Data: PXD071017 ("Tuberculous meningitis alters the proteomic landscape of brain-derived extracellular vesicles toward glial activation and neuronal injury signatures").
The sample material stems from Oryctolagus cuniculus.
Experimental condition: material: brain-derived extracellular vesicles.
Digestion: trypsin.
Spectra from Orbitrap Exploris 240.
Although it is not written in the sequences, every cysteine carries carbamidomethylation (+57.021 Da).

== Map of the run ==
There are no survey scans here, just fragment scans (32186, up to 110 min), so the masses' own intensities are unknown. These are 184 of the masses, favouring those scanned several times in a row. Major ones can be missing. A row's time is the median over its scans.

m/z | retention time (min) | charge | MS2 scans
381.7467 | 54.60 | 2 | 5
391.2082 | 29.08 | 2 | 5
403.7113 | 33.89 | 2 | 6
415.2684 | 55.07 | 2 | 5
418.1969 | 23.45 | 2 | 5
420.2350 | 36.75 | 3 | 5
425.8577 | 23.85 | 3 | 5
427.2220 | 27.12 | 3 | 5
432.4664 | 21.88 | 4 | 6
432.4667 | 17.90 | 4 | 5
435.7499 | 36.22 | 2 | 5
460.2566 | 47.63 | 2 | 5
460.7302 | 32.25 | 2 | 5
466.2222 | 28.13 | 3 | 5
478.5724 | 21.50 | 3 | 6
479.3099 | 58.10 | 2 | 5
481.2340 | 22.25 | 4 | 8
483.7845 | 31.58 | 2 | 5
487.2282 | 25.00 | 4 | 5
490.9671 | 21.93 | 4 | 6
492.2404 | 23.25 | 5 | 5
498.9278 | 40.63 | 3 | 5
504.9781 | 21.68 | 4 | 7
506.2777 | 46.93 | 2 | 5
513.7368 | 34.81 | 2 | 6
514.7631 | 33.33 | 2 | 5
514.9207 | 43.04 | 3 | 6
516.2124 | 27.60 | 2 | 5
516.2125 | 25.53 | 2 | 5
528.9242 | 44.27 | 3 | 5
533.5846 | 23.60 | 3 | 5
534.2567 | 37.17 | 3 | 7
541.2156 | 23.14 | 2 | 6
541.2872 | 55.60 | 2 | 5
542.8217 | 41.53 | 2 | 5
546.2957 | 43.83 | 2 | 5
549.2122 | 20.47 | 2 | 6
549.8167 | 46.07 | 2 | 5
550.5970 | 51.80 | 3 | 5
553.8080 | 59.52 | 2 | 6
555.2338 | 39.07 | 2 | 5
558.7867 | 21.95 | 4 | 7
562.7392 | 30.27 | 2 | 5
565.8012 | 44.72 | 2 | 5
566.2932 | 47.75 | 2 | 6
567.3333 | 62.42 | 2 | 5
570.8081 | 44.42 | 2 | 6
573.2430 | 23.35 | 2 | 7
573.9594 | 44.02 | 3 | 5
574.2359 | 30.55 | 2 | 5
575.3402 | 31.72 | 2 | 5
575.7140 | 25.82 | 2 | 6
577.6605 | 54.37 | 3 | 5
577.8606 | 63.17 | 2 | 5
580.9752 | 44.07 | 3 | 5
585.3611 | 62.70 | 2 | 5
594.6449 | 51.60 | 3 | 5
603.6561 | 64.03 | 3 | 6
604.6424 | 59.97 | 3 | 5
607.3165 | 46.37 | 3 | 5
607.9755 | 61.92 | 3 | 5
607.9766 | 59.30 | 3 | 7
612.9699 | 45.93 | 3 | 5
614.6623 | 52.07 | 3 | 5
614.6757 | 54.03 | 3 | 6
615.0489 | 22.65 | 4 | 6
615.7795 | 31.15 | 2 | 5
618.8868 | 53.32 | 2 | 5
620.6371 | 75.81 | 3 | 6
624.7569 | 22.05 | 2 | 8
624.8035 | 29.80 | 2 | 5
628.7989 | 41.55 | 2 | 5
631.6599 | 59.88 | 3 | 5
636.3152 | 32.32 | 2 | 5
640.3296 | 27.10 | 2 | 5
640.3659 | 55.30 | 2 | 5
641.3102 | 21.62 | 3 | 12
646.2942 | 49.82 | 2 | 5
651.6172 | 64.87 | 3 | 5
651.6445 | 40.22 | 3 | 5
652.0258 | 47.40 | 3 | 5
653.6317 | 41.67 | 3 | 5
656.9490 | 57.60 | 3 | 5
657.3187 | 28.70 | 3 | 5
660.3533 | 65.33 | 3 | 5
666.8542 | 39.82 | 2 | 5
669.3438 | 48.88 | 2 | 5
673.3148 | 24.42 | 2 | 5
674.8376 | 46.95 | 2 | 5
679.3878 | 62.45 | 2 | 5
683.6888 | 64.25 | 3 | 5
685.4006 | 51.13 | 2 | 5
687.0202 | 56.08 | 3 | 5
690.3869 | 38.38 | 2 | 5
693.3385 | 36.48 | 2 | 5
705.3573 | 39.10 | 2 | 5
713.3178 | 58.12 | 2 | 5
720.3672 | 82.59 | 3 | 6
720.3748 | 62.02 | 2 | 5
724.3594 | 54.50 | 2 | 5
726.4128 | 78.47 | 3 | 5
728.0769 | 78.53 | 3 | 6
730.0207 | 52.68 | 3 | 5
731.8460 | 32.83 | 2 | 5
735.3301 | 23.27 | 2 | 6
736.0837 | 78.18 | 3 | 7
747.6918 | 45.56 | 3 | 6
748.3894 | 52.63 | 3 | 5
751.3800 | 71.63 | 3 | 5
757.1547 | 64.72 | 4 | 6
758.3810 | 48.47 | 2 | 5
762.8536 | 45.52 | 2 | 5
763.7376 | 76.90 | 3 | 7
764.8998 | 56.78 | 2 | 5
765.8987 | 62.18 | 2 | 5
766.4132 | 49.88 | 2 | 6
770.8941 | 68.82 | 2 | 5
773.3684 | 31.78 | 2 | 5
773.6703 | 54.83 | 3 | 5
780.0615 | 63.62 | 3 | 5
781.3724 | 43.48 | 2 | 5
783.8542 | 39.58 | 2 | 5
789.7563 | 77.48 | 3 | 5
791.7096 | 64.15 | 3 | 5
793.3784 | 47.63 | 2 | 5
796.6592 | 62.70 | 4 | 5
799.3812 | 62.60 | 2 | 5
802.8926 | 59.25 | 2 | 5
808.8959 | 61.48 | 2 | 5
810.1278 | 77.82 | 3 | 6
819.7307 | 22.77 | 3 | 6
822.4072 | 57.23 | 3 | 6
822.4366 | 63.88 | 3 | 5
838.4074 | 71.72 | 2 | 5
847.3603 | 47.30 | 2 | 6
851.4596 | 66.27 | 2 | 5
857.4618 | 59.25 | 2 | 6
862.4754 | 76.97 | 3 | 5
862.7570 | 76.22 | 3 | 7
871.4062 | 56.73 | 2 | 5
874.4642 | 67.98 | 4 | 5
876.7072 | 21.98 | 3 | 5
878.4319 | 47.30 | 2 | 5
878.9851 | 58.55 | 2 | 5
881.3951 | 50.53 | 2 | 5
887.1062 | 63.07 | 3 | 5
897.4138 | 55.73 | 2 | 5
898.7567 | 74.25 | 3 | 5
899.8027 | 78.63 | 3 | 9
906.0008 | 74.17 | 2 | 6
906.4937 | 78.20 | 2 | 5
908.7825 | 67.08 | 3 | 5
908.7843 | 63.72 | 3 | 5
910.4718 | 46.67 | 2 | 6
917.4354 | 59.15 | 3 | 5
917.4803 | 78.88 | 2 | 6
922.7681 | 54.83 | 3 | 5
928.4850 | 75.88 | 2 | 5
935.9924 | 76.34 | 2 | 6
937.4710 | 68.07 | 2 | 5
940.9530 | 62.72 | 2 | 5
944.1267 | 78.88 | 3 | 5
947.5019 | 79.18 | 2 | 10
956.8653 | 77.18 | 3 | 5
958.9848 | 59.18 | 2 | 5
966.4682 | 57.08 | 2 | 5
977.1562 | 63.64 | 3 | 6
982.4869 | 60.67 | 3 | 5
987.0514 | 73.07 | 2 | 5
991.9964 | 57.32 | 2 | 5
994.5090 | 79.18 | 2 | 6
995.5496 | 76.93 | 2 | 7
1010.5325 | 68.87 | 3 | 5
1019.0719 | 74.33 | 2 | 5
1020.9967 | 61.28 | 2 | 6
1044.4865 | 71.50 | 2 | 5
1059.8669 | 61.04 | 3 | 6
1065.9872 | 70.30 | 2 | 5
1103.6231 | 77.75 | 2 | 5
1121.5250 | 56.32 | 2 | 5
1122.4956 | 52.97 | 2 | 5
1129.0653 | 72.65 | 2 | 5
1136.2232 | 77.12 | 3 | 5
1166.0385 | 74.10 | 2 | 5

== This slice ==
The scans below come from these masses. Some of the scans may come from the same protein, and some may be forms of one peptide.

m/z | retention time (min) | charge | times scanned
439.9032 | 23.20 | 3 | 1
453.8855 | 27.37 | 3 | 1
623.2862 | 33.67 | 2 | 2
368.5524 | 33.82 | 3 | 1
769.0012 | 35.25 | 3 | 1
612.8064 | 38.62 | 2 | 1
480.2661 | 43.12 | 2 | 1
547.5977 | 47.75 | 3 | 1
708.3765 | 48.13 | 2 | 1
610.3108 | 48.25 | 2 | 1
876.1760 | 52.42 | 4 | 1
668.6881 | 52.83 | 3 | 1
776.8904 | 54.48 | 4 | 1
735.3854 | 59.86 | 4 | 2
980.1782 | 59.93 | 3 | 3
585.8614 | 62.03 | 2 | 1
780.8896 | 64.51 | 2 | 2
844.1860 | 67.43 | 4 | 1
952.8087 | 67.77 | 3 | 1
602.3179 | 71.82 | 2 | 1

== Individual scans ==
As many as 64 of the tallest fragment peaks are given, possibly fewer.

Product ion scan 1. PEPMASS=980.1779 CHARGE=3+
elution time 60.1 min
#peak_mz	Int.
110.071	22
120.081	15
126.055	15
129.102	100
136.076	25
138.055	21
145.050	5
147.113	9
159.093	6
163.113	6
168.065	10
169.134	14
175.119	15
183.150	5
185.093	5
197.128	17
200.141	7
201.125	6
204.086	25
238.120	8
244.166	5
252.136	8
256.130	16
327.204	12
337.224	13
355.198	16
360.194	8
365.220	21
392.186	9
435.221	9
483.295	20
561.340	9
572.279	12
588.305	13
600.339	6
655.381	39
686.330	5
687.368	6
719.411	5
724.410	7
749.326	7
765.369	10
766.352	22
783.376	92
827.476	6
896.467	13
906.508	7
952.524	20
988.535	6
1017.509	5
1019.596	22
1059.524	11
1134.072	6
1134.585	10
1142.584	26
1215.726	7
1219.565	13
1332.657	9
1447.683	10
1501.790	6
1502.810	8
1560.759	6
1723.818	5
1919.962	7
Ranked matches:
  TAKPSAVPPGLPVYLDLCYIPNHSNSK (99%)
Source protein: Microtubule associated protein 1B (MAP1B, A0A5F9DI35)
Peaks accounted for: 147.11 [y1 +K]; 435.22 [y4 +SNS]; 572.28 [y5 +H]; 686.33 [y6 +N]; 783.38 [y7 +P]; 392.19 [y7^2+]; 896.47 [y8 +I]; 1059.52 [y9 +Y]; 1219.57 [y10 +C]; 1332.66 [y11 +L]; 1447.68 [y12 +D]; 1560.76 [y13 +L]; 1723.82 [y14 +Y]; 1919.96 [y16 +PV]; 1142.58 [y20^2+]; 655.38 [b7]; 906.51 [b10 +PPG]; 1019.60 [b11 +L]; 1215.73 [b13 +PV]; 129.10 [y1-H2O]; 765.37 [y7-H2O]; 766.35 [y7-NH3]; 1134.07 [y20-NH3^2+]; 169.13 [VP-CO internal]; 185.09 [PS internal]; 197.13 [VP internal]; 200.14 [AK internal]; 238.12 [PSA-H2O internal]; 252.14 [PPG internal]; 256.13 [PSA internal]; 355.20 [PSAV internal]; 360.19 [PVY internal]; 365.22 [AVPP internal]; 561.34 [PPGLPV internal]; 588.31 [PVYLD internal]; 110.07 [Imm-H]; 136.08 [Imm-Y]

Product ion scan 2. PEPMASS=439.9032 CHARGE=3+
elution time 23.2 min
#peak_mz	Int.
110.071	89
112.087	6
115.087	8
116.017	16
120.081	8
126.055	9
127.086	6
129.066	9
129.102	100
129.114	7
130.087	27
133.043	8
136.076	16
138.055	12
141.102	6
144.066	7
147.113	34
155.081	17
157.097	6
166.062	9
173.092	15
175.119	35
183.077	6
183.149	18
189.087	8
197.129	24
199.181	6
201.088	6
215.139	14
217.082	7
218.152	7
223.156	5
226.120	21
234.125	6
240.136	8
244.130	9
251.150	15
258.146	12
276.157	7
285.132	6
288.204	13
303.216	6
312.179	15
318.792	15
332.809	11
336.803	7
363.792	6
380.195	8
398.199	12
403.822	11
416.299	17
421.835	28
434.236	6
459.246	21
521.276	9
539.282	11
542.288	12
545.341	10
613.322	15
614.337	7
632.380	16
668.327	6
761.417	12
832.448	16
Ranked matches:
  ELDKAESEIRK (99%)
Source protein: Rab GTPase-activating protein 1 (RABGAP1, A0A5F9CYF2)
Peaks accounted for: 147.11 [y1 +K]; 303.22 [y2 +R]; 416.30 [y3 +I]; 545.34 [y4 +E]; 632.38 [y5 +S]; 761.42 [y6 +E]; 832.45 [y7 +A]; 129.10 [y1-H2O]; 130.09 [y1-NH3]; 539.28 [b5-H2O]; 668.33 [b6-H2O]; 215.14 [a2]; 112.09 [Imm-R-NH3]; 129.11 [Imm-R]

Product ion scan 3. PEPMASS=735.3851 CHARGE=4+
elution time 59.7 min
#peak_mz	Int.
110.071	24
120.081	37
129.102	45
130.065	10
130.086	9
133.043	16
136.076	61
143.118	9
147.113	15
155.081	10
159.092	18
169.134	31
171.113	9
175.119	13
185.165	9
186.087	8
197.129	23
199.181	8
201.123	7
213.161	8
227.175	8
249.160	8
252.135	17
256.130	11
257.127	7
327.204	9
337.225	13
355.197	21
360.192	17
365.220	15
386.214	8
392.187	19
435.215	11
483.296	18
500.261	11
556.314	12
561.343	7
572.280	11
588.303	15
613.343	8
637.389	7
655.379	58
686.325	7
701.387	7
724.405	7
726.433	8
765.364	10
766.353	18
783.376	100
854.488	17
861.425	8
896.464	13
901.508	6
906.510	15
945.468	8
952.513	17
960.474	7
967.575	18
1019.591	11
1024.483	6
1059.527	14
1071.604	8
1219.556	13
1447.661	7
The same neutral mass as scan 1, at another charge and at about the same time. Recurring here: scan 1's y5, y6, y7, y7^2+, y8, y9, y10 and y12.
Ranked matches:
  TAKPSAVPPGLPVYLDLCYIPNHSNSK (99%)
Source protein: Microtubule associated protein 1B (MAP1B, A0A5F9DI35)
Peaks accounted for: 147.11 [y1 +K]; 435.22 [y4 +SNS]; 572.28 [y5 +H]; 686.33 [y6 +N]; 783.38 [y7 +P]; 392.19 [y7^2+]; 896.46 [y8 +I]; 1059.53 [y9 +Y]; 1219.56 [y10 +C]; 1447.66 [y12 +DL]; 960.47 [y16^2+]; 556.31 [b6]; 655.38 [b7 +V]; 906.51 [b10 +PPG]; 1019.59 [b11 +L]; 129.10 [y1-H2O]; 130.09 [y1-NH3]; 765.36 [y7-H2O]; 766.35 [y7-NH3]; 155.08 [b2-H2O]; 143.12 [AV-CO internal]; 169.13 [VP-CO internal]; 171.11 [AV internal]; 197.13 [VP internal]; 252.14 [PPG internal]; 256.13 [PSA internal]; 355.20 [PSAV internal]; 360.19 [PVY internal]; 365.22 [AVPP internal]; 561.34 [PPGLPV internal]; 588.30 [PVYLD internal]; 701.39 [PVYLDL internal]; 110.07 [Imm-H]; 133.04 [Imm-C(cam)]; 136.08 [Imm-Y]

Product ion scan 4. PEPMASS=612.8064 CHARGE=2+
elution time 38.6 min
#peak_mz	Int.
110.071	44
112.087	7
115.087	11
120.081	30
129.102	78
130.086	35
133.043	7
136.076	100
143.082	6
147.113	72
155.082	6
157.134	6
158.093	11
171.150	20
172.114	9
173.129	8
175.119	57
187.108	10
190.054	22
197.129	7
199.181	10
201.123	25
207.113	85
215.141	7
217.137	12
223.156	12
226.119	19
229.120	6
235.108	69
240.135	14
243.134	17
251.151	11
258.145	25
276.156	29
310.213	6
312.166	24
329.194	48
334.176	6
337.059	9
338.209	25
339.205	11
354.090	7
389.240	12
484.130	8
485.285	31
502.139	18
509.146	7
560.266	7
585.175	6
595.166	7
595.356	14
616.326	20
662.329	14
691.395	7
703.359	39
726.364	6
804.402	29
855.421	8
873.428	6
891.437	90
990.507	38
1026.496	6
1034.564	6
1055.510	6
Ranked matches:
  AYVSTSMGVPGR (99%)
Source protein: Eukaryotic translation initiation factor 3 subunit F (EIF3F, G1SLC2)
Peaks accounted for: 175.12 [y1 +R]; 329.19 [y3 +PG]; 485.29 [y5 +GV]; 616.33 [y6 +M]; 703.36 [y7 +S]; 804.40 [y8 +T]; 891.44 [y9 +S]; 990.51 [y10 +V]; 235.11 [b2 +AY]; 334.18 [b3 +V]; 158.09 [y1-NH3]; 312.17 [y3-NH3]; 873.43 [y9-H2O]; 207.11 [a2]; 155.08 [PG internal]; 187.11 [VS internal]; 197.13 [VP internal]; 112.09 [Imm-R-NH3]; 136.08 [Imm-Y]

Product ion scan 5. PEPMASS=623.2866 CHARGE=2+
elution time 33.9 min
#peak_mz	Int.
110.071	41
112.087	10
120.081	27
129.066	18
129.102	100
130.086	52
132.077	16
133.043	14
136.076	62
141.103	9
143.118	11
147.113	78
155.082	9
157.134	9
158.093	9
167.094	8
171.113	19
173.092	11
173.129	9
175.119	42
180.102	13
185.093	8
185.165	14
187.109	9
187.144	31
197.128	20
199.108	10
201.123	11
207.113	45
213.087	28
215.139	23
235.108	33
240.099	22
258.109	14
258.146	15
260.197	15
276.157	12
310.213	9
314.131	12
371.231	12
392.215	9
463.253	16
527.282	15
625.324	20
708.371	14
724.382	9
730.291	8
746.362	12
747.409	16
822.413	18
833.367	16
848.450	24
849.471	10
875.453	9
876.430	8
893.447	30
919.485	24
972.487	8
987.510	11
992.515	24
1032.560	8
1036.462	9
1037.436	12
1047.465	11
Ranked matches:
  TPDVSGYSYEK (99%)
Source protein: Microtubule associated protein 1B (MAP1B, A0A5F9DI35)
Peaks accounted for: 147.11 [y1 +K]; 276.16 [y2 +E]; 833.37 [y7]; 1047.47 [y9 +DV]; 199.11 [b2 +TP]; 314.13 [b3 +D]; 129.10 [y1-H2O]; 130.09 [y1-NH3]; 258.15 [y2-H2O]; 171.11 [a2]; 136.08 [Imm-Y]

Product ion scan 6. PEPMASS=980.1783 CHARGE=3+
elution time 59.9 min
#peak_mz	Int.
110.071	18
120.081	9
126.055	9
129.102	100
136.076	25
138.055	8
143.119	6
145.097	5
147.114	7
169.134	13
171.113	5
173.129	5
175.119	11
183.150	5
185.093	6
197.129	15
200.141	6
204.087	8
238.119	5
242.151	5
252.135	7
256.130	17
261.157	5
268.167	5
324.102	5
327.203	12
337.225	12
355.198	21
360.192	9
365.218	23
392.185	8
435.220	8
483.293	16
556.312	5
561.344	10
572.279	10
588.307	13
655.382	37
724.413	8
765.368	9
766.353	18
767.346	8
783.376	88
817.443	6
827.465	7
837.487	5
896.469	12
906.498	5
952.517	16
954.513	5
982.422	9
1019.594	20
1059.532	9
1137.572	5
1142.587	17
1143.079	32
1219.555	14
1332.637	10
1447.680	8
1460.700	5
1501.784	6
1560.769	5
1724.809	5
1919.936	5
Same precursor as scan 1 and at about the same time. The peaks in common include scan 1's y8, y9, y10, y11, y12, y13, y16 and y20^2+.
Ranked matches:
  TAKPSAVPPGLPVYLDLCYIPNHSNSK (99%)
Source protein: Microtubule associated protein 1B (MAP1B, A0A5F9DI35)
Peaks accounted for: 147.11 [y1 +K]; 435.22 [y4 +SNS]; 572.28 [y5 +H]; 783.38 [y7 +PN]; 392.19 [y7^2+]; 896.47 [y8 +I]; 1059.53 [y9 +Y]; 1219.56 [y10 +C]; 1332.64 [y11 +L]; 1447.68 [y12 +D]; 1560.77 [y13 +L]; 1919.94 [y16 +PVY]; 1142.59 [y20^2+]; 556.31 [b6]; 655.38 [b7 +V]; 906.50 [b10 +PPG]; 1019.59 [b11 +L]; 129.10 [y1-H2O]; 765.37 [y7-H2O]; 766.35 [y7-NH3]; 145.10 [a2]; 143.12 [AV-CO internal]; 169.13 [VP-CO internal]; 171.11 [AV internal]; 185.09 [PS internal]; 197.13 [VP internal]; 200.14 [AK internal]; 238.12 [PSA-H2O internal]; 252.14 [PPG internal]; 256.13 [PSA internal]; 268.17 [AVP internal]; 324.10 [CY internal]; 355.20 [PSAV internal]; 360.19 [PVY internal]; 365.22 [AVPP internal]; 561.34 [PPGLPV internal]; 588.31 [PVYLD internal]; 110.07 [Imm-H]; 136.08 [Imm-Y]; 1143.08 [y20^2+ isotope]

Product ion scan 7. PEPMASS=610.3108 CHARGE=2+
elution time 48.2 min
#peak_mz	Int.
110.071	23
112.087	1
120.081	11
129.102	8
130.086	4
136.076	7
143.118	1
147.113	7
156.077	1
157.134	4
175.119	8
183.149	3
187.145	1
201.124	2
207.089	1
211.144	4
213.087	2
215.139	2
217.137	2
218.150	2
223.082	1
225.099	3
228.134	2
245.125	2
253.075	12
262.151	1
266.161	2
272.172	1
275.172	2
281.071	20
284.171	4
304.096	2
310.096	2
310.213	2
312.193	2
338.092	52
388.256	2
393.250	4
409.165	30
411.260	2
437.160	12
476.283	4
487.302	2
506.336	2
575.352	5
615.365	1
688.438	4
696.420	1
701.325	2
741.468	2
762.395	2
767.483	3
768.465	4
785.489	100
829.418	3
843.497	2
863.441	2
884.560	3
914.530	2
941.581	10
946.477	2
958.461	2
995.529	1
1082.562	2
Ranked matches:
  HSTLN[Deamidated]FMLGAK (75%)
Source protein: Spermine synthase (SMS, G1SQ52), if the peptide is right
Peaks accounted for: 147.11 [y1 +K]; 218.15 [y2 +A]; 275.17 [y3 +G]; 388.26 [y4 +L]; 995.53 [y9]; 1082.56 [y10 +S]; 225.10 [b2 +HS]; 701.33 [b6]; 129.10 [y1-H2O]; 130.09 [y1-NH3]; 201.12 [y2-NH3]; 207.09 [b2-H2O]; 110.07 [Imm-H]; 120.08 [Imm-F]

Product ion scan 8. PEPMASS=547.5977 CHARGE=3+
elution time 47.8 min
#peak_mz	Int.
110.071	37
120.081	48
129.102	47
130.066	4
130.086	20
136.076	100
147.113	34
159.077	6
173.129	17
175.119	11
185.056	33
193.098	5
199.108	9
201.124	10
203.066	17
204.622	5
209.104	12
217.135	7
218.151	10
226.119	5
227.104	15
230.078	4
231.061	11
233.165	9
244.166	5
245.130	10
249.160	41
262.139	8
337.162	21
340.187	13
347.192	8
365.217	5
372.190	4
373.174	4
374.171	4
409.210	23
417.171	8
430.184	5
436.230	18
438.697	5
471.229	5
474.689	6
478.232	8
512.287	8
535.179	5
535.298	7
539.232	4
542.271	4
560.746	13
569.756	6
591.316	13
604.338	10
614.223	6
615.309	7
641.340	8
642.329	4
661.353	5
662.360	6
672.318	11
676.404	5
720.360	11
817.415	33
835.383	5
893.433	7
Ranked matches:
  AHQVVEDGYEFFAK via the M+1 peak (90%)
Source protein: Serine/threonine-protein phosphatase PP1-alpha catalytic subunit (PPP1CA, P62139) (or a close relative)
Peaks accounted for: 147.11 [y1 +K]; 218.15 [y2 +A]; 365.22 [y3 +F]; 512.29 [y4 +F]; 209.10 [b2 +AH]; 337.16 [b3 +Q]; 436.23 [b4 +V]; 535.30 [b5 +V]; 129.10 [y1-H2O]; 130.09 [y1-NH3]; 201.12 [y2-NH3]; 110.07 [Imm-H]; 120.08 [Imm-F]; 136.08 [Imm-Y]
Further peaks fit a co-eluting peptide: YLPELMAEK (2+), giving 347.19 [y3]; 478.23 [y4]; 591.32 [y5]; 720.36 [y6]; 817.42 [y7]

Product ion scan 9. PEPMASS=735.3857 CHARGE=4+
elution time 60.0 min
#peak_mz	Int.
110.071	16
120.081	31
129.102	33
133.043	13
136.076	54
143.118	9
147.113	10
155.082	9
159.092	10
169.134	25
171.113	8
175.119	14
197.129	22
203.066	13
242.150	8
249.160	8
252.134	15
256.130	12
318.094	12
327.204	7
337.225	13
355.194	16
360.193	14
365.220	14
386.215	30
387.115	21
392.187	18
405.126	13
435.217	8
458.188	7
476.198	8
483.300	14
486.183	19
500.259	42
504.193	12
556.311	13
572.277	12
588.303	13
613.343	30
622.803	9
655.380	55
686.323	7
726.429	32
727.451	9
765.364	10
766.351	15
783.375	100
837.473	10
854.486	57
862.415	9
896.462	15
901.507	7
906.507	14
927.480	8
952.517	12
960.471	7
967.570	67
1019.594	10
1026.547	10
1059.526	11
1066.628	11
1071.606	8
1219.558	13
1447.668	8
The same neutral mass as scan 6, in a different charge state and at about the same time. Recurring here: scan 6's y4, y5, y7, y7^2+, y8, y9, y10 and y12.
Ranked matches:
  TAKPSAVPPGLPVYLDLCYIPNHSNSK (99%)
Source protein: Microtubule associated protein 1B (MAP1B, A0A5F9DI35)
Peaks accounted for: 147.11 [y1 +K]; 435.22 [y4 +SNS]; 572.28 [y5 +H]; 686.32 [y6 +N]; 783.38 [y7 +P]; 392.19 [y7^2+]; 896.46 [y8 +I]; 1059.53 [y9 +Y]; 1219.56 [y10 +C]; 1447.67 [y12 +DL]; 862.42 [y14^2+ +YL]; 960.47 [y16^2+ +PV]; 556.31 [b6]; 655.38 [b7 +V]; 906.51 [b10 +PPG]; 1019.59 [b11 +L]; 129.10 [y1-H2O]; 765.36 [y7-H2O]; 766.35 [y7-NH3]; 155.08 [b2-H2O]; 252.13 [PPG internal]; 256.13 [PSA internal]; 360.19 [PVY internal]; 365.22 [AVPP internal]; 588.30 [PVYLD internal]; 110.07 [Imm-H]; 133.04 [Imm-C(cam)]; 136.08 [Imm-Y]

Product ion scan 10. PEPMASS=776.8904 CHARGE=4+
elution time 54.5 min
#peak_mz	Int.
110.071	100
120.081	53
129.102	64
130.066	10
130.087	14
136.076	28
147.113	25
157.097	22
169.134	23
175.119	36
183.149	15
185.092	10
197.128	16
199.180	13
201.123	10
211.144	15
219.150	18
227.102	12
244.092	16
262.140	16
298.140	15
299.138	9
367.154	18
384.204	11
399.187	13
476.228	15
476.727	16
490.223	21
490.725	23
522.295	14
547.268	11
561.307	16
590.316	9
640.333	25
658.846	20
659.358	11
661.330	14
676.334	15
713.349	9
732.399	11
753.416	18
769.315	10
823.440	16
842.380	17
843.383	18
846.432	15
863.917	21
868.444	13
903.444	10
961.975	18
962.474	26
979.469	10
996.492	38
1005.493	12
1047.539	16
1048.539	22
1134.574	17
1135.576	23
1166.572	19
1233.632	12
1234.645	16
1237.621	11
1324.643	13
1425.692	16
Ranked matches:
  DGKPELLDQVSPVSDVTSAGLYQDKEEGK (99%)
Source protein: Microtubule associated protein 1B (MAP1B, A0A5F9DI35)
Peaks accounted for: 147.11 [y1 +K]; 590.32 [y5]; 1166.57 [y10]; 1237.62 [y11 +A]; 1324.64 [y12 +S]; 1425.69 [y13 +T]; 713.35 [y13^2+]; 547.27 [y15^3+ +DV]; 863.92 [y16^2+ +S]; 961.98 [y18^2+ +PV]; 1005.49 [y19^2+ +S]; 640.33 [b6]; 753.42 [b7 +L]; 868.44 [b8 +D]; 129.10 [y1-H2O]; 130.09 [y1-NH3]; 490.22 [y8-NH3^2+]; 979.47 [b9-NH3]; 399.19 [PVSD internal]; 136.08 [Imm-Y]; 490.73 [y8-NH3^2+ isotope]; 962.47 [y18^2+ isotope]
Further peaks fit a co-eluting peptide: FVHSENQHLVSPEALDFLDK (3+), giving 262.14 [y2]; 384.20 [b3]; 522.30 [y4]; 842.38 [b7]; 1047.54 [y9]; 1134.57 [y10]

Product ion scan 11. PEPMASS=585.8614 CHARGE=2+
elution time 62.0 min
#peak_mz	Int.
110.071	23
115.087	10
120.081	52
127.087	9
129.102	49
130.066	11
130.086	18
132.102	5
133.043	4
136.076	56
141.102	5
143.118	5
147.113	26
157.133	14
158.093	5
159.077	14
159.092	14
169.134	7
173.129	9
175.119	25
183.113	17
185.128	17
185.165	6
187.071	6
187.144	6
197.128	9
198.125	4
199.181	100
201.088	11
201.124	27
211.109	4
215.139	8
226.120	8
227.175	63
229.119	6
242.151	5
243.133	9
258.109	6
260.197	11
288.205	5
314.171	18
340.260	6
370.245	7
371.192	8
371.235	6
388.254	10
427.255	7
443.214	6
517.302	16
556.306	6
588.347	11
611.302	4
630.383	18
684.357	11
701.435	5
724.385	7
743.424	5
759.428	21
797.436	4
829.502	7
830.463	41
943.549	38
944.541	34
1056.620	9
Ranked matches: unassigned
Seems to contain ions of: ILLAELEQLK (2+), giving 147.11 [y1]; 227.18 [b2]; 260.20 [y2]; 340.26 [b3]; 388.25 [y3]; 517.30 [y4]; 630.38 [y5]; 759.43 [y6]; 830.46 [y7]; 943.55 [y8]

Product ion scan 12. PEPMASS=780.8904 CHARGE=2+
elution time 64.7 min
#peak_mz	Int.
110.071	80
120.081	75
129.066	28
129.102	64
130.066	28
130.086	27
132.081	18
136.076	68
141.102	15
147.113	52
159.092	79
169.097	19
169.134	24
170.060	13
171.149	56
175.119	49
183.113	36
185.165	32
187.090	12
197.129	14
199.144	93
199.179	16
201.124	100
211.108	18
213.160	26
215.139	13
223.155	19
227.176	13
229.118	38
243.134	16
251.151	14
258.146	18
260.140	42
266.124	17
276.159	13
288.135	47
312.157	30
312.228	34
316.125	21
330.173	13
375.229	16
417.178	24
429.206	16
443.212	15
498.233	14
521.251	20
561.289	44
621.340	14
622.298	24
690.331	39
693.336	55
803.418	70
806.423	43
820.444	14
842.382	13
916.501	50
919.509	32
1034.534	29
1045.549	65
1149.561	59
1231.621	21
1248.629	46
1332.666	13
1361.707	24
Ranked matches:
  EVTWEILEGEVEK (99%)
Source protein: Lupus La protein homolog (SSB, G1SZ76)
Peaks accounted for: 147.11 [y1 +K]; 276.16 [y2 +E]; 375.23 [y3 +V]; 561.29 [y5 +GE]; 690.33 [y6 +E]; 803.42 [y7 +L]; 916.50 [y8 +I]; 1045.55 [y9 +E]; 1231.62 [y10 +W]; 1332.67 [y11 +T]; 229.12 [b2 +EV]; 330.17 [b3 +T]; 129.10 [y1-H2O]; 130.09 [y1-NH3]; 258.15 [y2-H2O]; 211.11 [b2-H2O]; 312.16 [b3-H2O]; 498.23 [b4-H2O]; 201.12 [a2]; 417.18 [TWE internal]; 159.09 [Imm-W]

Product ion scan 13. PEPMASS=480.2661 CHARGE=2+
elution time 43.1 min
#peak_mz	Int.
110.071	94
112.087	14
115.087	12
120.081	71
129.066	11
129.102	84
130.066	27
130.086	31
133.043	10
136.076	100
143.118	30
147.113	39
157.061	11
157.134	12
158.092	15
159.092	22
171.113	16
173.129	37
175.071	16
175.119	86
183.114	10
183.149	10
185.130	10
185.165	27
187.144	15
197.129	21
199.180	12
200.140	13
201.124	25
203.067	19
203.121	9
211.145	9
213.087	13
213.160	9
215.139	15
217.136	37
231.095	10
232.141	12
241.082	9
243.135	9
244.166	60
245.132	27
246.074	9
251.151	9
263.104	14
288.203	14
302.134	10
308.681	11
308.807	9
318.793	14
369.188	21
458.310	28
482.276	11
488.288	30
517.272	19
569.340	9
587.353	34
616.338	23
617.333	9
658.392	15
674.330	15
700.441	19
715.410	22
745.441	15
Ranked matches:
  SDVAVPFPK (99%)
Source protein: Quinone oxidoreductase (CRYZ, G1SIW8)
Peaks accounted for: 147.11 [y1 +K]; 244.17 [y2 +P]; 488.29 [y4 +PF]; 587.35 [y5 +V]; 658.39 [y6 +A]; 203.07 [b2 +SD]; 302.13 [b3 +V]; 129.10 [y1-H2O]; 130.09 [y1-NH3]; 175.07 [a2]; 120.08 [Imm-F]

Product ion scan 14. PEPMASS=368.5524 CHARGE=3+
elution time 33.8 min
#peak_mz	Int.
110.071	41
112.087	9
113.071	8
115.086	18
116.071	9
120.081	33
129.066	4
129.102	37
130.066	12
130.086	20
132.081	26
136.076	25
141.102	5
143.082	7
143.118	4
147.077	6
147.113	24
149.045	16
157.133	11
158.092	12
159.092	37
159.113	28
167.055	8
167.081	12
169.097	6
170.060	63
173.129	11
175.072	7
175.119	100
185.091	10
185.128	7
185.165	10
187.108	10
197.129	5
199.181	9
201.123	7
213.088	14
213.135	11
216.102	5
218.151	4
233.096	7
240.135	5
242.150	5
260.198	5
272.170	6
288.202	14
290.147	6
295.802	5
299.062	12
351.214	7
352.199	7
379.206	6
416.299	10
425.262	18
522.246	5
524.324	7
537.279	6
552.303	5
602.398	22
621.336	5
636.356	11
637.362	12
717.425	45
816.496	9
Ranked matches:
  LSSVDSVLKR (99%)
Source protein: Nck-associated protein 1 (NCKAP1, A0A5F9CF72)
Peaks accounted for: 175.12 [y1 +R]; 416.30 [y3 +LK]; 602.40 [y5 +SV]; 717.43 [y6 +D]; 816.50 [y7 +V]; 201.12 [b2 +LS]; 158.09 [y1-NH3]; 173.13 [a2]; 112.09 [Imm-R-NH3]

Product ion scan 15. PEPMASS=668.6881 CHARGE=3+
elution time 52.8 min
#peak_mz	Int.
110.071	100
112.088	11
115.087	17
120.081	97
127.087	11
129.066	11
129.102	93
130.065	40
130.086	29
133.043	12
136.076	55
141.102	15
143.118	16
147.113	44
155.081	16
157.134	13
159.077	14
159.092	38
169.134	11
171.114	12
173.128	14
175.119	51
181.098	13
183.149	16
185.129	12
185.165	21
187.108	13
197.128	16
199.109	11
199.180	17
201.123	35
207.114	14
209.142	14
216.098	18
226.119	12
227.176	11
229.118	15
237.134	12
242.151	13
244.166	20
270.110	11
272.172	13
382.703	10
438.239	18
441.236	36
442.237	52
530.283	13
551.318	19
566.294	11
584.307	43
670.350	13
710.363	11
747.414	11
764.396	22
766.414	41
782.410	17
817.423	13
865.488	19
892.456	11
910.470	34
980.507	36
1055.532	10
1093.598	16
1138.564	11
Ranked matches:
  KPGDVSPTQIDVSQLGSFK via the M+1 peak (99%)
Source protein: Microtubule associated protein 1B (MAP1B, A0A5F9DI35)
Peaks accounted for: 147.11 [y1 +K]; 438.24 [y4 +GSF]; 551.32 [y5 +L]; 766.41 [y7 +SQ]; 865.49 [y8 +V]; 980.51 [y9 +D]; 1093.60 [y10 +I]; 584.31 [b6]; 782.41 [b8 +PT]; 910.47 [b9 +Q]; 1138.56 [b11 +ID]; 129.10 [y1-H2O]; 130.09 [y1-NH3]; 566.29 [b6-H2O]; 764.40 [b8-H2O]; 382.70 [b8-H2O^2+]; 892.46 [b9-H2O]; 270.11 [PGD internal]; 120.08 [Imm-F]

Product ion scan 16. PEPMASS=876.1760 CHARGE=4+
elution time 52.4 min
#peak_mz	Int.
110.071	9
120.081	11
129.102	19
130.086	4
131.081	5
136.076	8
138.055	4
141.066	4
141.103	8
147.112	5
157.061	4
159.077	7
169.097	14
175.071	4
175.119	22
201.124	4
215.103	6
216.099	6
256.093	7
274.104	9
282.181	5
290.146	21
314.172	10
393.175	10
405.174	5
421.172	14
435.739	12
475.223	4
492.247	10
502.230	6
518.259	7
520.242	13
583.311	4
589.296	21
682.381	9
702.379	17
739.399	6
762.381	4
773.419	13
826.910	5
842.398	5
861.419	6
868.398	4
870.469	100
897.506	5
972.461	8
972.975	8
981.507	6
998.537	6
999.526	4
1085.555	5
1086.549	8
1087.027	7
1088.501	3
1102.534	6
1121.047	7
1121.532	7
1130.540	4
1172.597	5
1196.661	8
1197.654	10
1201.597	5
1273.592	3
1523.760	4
Ranked matches:
  GTDFVPIKEDVGPEKTDDVESASSQPALALDDR (99%)
Source protein: Microtubule associated protein 1B (MAP1B, A0A5F9DI35)
Peaks accounted for: 175.12 [y1 +R]; 290.15 [y2 +D]; 405.17 [y3 +D]; 518.26 [y4 +L]; 589.30 [y5 +A]; 702.38 [y6 +L]; 773.42 [y7 +A]; 870.47 [y8 +P]; 435.74 [y8^2+]; 998.54 [y9 +Q]; 1085.56 [y10 +S]; 1172.60 [y11 +S]; 159.08 [b2 +GT]; 274.10 [b3 +D]; 421.17 [b4 +F]; 520.24 [b5 +V]; 1102.53 [b10]; 972.46 [b18^2+]; 981.51 [y9-NH3]; 141.07 [b2-H2O]; 256.09 [b3-H2O]; 502.23 [b5-H2O]; 1121.53 [b21-NH3^2+]; 131.08 [a2]; 393.18 [a4]; 492.25 [a5]; 141.10 [PA-CO internal]; 157.06 [SS-H2O internal]; 169.10 [PA internal]; 175.07 [SS internal]; 215.10 [DV internal]; 216.10 [SQ internal]; 282.18 [PAL internal]; 583.31 [PIKED internal]; 682.38 [PIKEDV internal]; 120.08 [Imm-F]

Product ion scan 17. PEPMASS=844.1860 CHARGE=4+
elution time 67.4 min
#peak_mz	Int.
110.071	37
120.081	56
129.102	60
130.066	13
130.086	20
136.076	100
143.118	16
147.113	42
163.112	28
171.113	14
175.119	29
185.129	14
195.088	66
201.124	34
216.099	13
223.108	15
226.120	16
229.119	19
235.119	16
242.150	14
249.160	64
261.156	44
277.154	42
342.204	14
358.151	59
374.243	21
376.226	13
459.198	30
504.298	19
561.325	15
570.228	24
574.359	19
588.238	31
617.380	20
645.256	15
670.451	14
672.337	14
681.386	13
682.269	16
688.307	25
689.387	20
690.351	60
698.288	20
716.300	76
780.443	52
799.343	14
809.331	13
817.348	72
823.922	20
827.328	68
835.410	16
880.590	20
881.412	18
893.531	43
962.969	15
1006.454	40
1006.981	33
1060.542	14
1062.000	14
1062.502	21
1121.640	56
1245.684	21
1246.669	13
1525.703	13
Ranked matches:
  IYPHGLVLLDLQSYDSDAQGKEEIDSLLNK (90%)
Source protein: Spermine synthase (SMS, G1SQ52)
Peaks accounted for: 147.11 [y1 +K]; 261.16 [y2 +N]; 374.24 [y3 +L]; 574.36 [y5 +SL]; 689.39 [y6 +D]; 1060.54 [y9 +EEI]; 1245.68 [y11 +GK]; 823.92 [y15^2+]; 962.97 [y17^2+ +YD]; 277.15 [b2 +IY]; 681.39 [b6]; 780.44 [b7 +V]; 893.53 [b8 +L]; 1121.64 [b10 +LD]; 561.33 [b10^2+]; 129.10 [y1-H2O]; 130.09 [y1-NH3]; 1062.00 [y19-NH3^2+]; 249.16 [a2]; 342.20 [LLD internal]; 504.30 [PHGLV internal]; 617.38 [PHGLVL internal]; 110.07 [Imm-H]; 136.08 [Imm-Y]; 1062.50 [y19-NH3^2+ isotope]

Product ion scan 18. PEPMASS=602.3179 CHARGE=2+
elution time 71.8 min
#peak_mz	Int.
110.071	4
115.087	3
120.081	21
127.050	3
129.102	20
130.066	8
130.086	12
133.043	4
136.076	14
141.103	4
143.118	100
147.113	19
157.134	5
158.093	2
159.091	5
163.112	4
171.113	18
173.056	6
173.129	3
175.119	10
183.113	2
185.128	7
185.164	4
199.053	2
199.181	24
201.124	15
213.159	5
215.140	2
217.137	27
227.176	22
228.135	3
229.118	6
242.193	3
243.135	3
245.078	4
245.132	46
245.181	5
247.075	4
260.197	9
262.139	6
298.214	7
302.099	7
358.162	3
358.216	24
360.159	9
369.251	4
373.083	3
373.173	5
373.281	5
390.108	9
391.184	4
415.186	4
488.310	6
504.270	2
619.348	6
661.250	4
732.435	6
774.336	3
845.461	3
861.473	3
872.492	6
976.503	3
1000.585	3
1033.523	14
Ranked matches:
  GIGDELMDLLK (99%)
Source protein: Serine/threonine-protein phosphatase CPPED1 (CPPED1, G1SK75)
Peaks accounted for: 147.11 [y1 +K]; 260.20 [y2 +L]; 373.28 [y3 +L]; 488.31 [y4 +D]; 619.35 [y5 +M]; 732.44 [y6 +L]; 861.47 [y7 +E]; 976.50 [y8 +D]; 1033.52 [y9 +G]; 171.11 [b2 +GI]; 228.14 [b3 +G]; 129.10 [y1-H2O]; 130.09 [y1-NH3]; 143.12 [a2]; 302.10 [GDE internal]; 358.16 [DEL internal]; 360.16 [LMD internal]

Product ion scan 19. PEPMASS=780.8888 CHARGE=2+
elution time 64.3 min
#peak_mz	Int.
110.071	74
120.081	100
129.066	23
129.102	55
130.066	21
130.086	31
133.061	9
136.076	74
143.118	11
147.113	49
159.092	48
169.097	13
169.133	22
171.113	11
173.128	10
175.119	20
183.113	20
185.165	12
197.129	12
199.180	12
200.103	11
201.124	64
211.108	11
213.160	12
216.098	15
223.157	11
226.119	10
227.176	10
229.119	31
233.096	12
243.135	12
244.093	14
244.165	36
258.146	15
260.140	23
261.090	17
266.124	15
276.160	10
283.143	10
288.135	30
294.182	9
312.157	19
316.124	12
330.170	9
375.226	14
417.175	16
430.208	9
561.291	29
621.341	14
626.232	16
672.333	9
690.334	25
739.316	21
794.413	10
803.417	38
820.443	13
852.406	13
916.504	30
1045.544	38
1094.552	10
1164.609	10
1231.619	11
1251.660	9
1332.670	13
Same precursor as scan 12 and at about the same time. Shared peaks include that scan's y3, y5, y6, y7, y8, y9, y10 and y11.
Ranked matches:
  EVTWEILEGEVEK (99%)
Source protein: Lupus La protein homolog (SSB, G1SZ76)
Peaks accounted for: 147.11 [y1 +K]; 276.16 [y2 +E]; 375.23 [y3 +V]; 561.29 [y5 +GE]; 690.33 [y6 +E]; 803.42 [y7 +L]; 916.50 [y8 +I]; 1045.54 [y9 +E]; 1231.62 [y10 +W]; 1332.67 [y11 +T]; 229.12 [b2 +EV]; 330.17 [b3 +T]; 129.10 [y1-H2O]; 130.09 [y1-NH3]; 258.15 [y2-H2O]; 672.33 [y6-H2O]; 211.11 [b2-H2O]; 312.16 [b3-H2O]; 201.12 [a2]; 159.09 [Imm-W]

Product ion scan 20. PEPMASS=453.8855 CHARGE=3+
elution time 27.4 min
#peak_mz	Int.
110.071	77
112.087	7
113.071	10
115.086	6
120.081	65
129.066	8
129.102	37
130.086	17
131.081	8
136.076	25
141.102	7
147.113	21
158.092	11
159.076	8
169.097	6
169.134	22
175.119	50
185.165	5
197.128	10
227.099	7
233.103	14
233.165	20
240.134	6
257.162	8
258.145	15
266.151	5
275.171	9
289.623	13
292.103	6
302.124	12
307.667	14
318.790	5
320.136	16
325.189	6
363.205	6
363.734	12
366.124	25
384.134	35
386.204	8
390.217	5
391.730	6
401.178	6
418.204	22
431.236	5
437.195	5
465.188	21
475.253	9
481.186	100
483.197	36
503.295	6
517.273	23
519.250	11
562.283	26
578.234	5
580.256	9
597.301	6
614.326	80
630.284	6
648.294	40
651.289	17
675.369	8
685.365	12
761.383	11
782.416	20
Ranked matches:
  HMDPPPAPVQDR (99%)
Source protein: Microtubule associated protein 1B (MAP1B, A0A5F9DI35)
Peaks accounted for: 175.12 [y1 +R]; 418.20 [y3 +QD]; 517.27 [y4 +V]; 614.33 [y5 +P]; 307.67 [y5^2+]; 685.37 [y6 +A]; 782.42 [y7 +P]; 384.13 [b3 +HMD]; 481.19 [b4 +P]; 578.23 [b5 +P]; 289.62 [b5^2+]; 158.09 [y1-NH3]; 401.18 [y3-NH3]; 597.30 [y5-NH3]; 431.24 [y8-H2O^2+]; 366.12 [b3-H2O]; 141.10 [PA-CO internal]; 169.10 [PA internal]; 169.13 [PV-CO internal]; 197.13 [PV internal]; 266.15 [PPA internal]; 325.19 [PVQ internal]; 363.21 [PPPA internal]; 110.07 [Imm-H]; 112.09 [Imm-R-NH3]

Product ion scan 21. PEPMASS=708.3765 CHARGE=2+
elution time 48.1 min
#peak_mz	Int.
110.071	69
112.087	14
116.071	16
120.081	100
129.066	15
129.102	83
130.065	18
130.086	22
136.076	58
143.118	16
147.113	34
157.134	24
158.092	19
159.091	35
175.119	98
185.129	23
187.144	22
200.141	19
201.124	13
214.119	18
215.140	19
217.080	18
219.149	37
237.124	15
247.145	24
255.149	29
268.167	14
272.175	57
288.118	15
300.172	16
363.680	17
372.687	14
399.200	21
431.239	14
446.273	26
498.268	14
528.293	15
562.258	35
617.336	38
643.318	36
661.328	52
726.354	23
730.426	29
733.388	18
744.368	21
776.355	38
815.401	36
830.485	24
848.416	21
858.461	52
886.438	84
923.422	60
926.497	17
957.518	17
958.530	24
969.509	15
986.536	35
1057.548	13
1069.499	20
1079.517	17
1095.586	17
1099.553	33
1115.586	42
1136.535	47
Ranked matches:
  WLEQQLSVAGQR via the M+1 peak (99%)
Source protein: Serine/threonine-protein phosphatase CPPED1 (CPPED1, G1SK75)
Peaks accounted for: 175.12 [y1 +R]; 431.24 [y4 +AGQ]; 617.34 [y6 +SV]; 730.43 [y7 +L]; 986.54 [y9 +QQ]; 1115.59 [y10 +E]; 300.17 [b2 +WL]; 158.09 [y1-NH3]; 969.51 [y9-NH3]; 272.18 [a2]; 112.09 [Imm-R-NH3]; 159.09 [Imm-W]

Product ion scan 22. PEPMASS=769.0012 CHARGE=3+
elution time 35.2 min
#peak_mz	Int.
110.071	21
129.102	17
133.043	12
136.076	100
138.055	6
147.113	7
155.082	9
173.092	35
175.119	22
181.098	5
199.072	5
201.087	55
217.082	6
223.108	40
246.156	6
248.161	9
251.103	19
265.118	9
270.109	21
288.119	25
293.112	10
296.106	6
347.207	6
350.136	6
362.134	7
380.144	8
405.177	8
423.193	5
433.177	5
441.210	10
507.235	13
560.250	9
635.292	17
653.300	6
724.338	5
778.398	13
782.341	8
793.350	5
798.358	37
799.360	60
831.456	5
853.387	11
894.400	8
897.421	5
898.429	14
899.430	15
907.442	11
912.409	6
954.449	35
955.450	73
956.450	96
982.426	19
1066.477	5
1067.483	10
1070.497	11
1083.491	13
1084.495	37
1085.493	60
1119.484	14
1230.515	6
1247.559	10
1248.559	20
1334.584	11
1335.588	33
Ranked matches:
  TTHTPDASTYCYESSENITK (99%)
Source protein: Microtubule associated protein 1B (MAP1B, A0A5F9DI35)
Peaks accounted for: 147.11 [y1 +K]; 248.16 [y2 +T]; 778.40 [y7]; 907.44 [y8 +E]; 1070.50 [y9 +Y]; 1230.52 [y10 +C]; 441.21 [b4]; 653.30 [b6 +PD]; 724.34 [b7 +A]; 912.41 [b9 +ST]; 129.10 [y1-H2O]; 782.34 [y13-H2O^2+]; 423.19 [b4-H2O]; 793.35 [b8-H2O]; 894.40 [b9-H2O]; 110.07 [Imm-H]; 133.04 [Imm-C(cam)]; 136.08 [Imm-Y]

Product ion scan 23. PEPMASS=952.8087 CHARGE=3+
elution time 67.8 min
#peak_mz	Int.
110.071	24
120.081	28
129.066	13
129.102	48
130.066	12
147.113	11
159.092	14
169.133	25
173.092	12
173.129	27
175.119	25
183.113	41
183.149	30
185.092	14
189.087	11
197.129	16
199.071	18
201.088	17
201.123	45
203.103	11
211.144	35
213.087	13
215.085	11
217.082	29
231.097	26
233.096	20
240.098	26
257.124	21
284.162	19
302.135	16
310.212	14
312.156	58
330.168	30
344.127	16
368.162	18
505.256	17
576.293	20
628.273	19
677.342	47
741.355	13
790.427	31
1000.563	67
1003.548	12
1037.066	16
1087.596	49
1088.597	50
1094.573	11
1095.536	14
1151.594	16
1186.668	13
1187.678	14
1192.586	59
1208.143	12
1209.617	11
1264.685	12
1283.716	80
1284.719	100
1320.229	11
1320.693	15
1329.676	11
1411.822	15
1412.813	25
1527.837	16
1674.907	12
Ranked matches:
  DIPLVFVSGNHDVGNVPTAETIEEFR via the M+1 peak (25%)
  DIPLVFVSGN[Deamidated]HDVGNVPTAETIEEFR (20%)
  DIPLVFVSGNHDVGN[Deamidated]VPTAETIEEFR (15%)
Source protein: Serine/threonine-protein phosphatase CPPED1 (CPPED1, G1SK75), if the peptide is right
Peaks accounted for (first sequence): 175.12 [y1 +R]; 1095.54 [y9]; 1192.59 [y10 +P]; 201.12 [a2]; 110.07 [Imm-H]; 120.08 [Imm-F]

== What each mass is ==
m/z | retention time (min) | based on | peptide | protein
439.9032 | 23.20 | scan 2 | ELDKAESEIRK | RABGAP1
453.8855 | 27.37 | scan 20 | HMDPPPAPVQDR | MAP1B
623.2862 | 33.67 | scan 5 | TPDVSGYSYEK | MAP1B
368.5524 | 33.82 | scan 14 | LSSVDSVLKR | NCKAP1
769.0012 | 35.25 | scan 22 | TTHTPDASTYCYESSENITK | MAP1B
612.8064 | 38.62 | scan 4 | AYVSTSMGVPGR | EIF3F
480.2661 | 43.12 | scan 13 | SDVAVPFPK | CRYZ
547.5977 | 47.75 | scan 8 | AHQVVEDGYEFFAK via the M+1 peak | PPP1CA (or a close relative)
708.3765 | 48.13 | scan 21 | WLEQQLSVAGQR via the M+1 peak | CPPED1
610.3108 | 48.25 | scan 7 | HSTLN[Deamidated]FMLGAK (uncertain) | SMS, if the peptide is right
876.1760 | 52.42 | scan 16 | GTDFVPIKEDVGPEKTDDVESASSQPALALDDR | MAP1B
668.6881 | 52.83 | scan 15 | KPGDVSPTQIDVSQLGSFK via the M+1 peak | MAP1B
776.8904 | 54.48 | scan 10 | DGKPELLDQVSPVSDVTSAGLYQDKEEGK | MAP1B
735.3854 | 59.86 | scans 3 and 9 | TAKPSAVPPGLPVYLDLCYIPNHSNSK | MAP1B
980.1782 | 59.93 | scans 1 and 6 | TAKPSAVPPGLPVYLDLCYIPNHSNSK | MAP1B
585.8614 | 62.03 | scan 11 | no label | -
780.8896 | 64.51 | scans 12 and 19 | EVTWEILEGEVEK | SSB
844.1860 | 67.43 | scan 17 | IYPHGLVLLDLQSYDSDAQGKEEIDSLLNK | SMS
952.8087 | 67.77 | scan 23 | DIPLVFVSGNHDVGNVPTAETIEEFR via the M+1 peak (only a guess) | CPPED1, if the peptide is right
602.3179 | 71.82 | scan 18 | GIGDELMDLLK | CPPED1

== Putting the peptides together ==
- Scans 1, 3, 5, 6, 9, 10, 15, 16, 20 and 22: 7 peptides of Microtubule associated protein 1B (MAP1B, A0A5F9DI35). These scans cover residues 1322-1402, 1854-1864, 1919-1938, 2084-2095 and 2231-2257 of its 2355 residues.
- Scans 18 and 21: 2 peptides of Serine/threonine-protein phosphatase CPPED1 (CPPED1, G1SK75). These scans cover residues 162-173 and 279-289 of its 291 residues. Scan 23 may belong here too.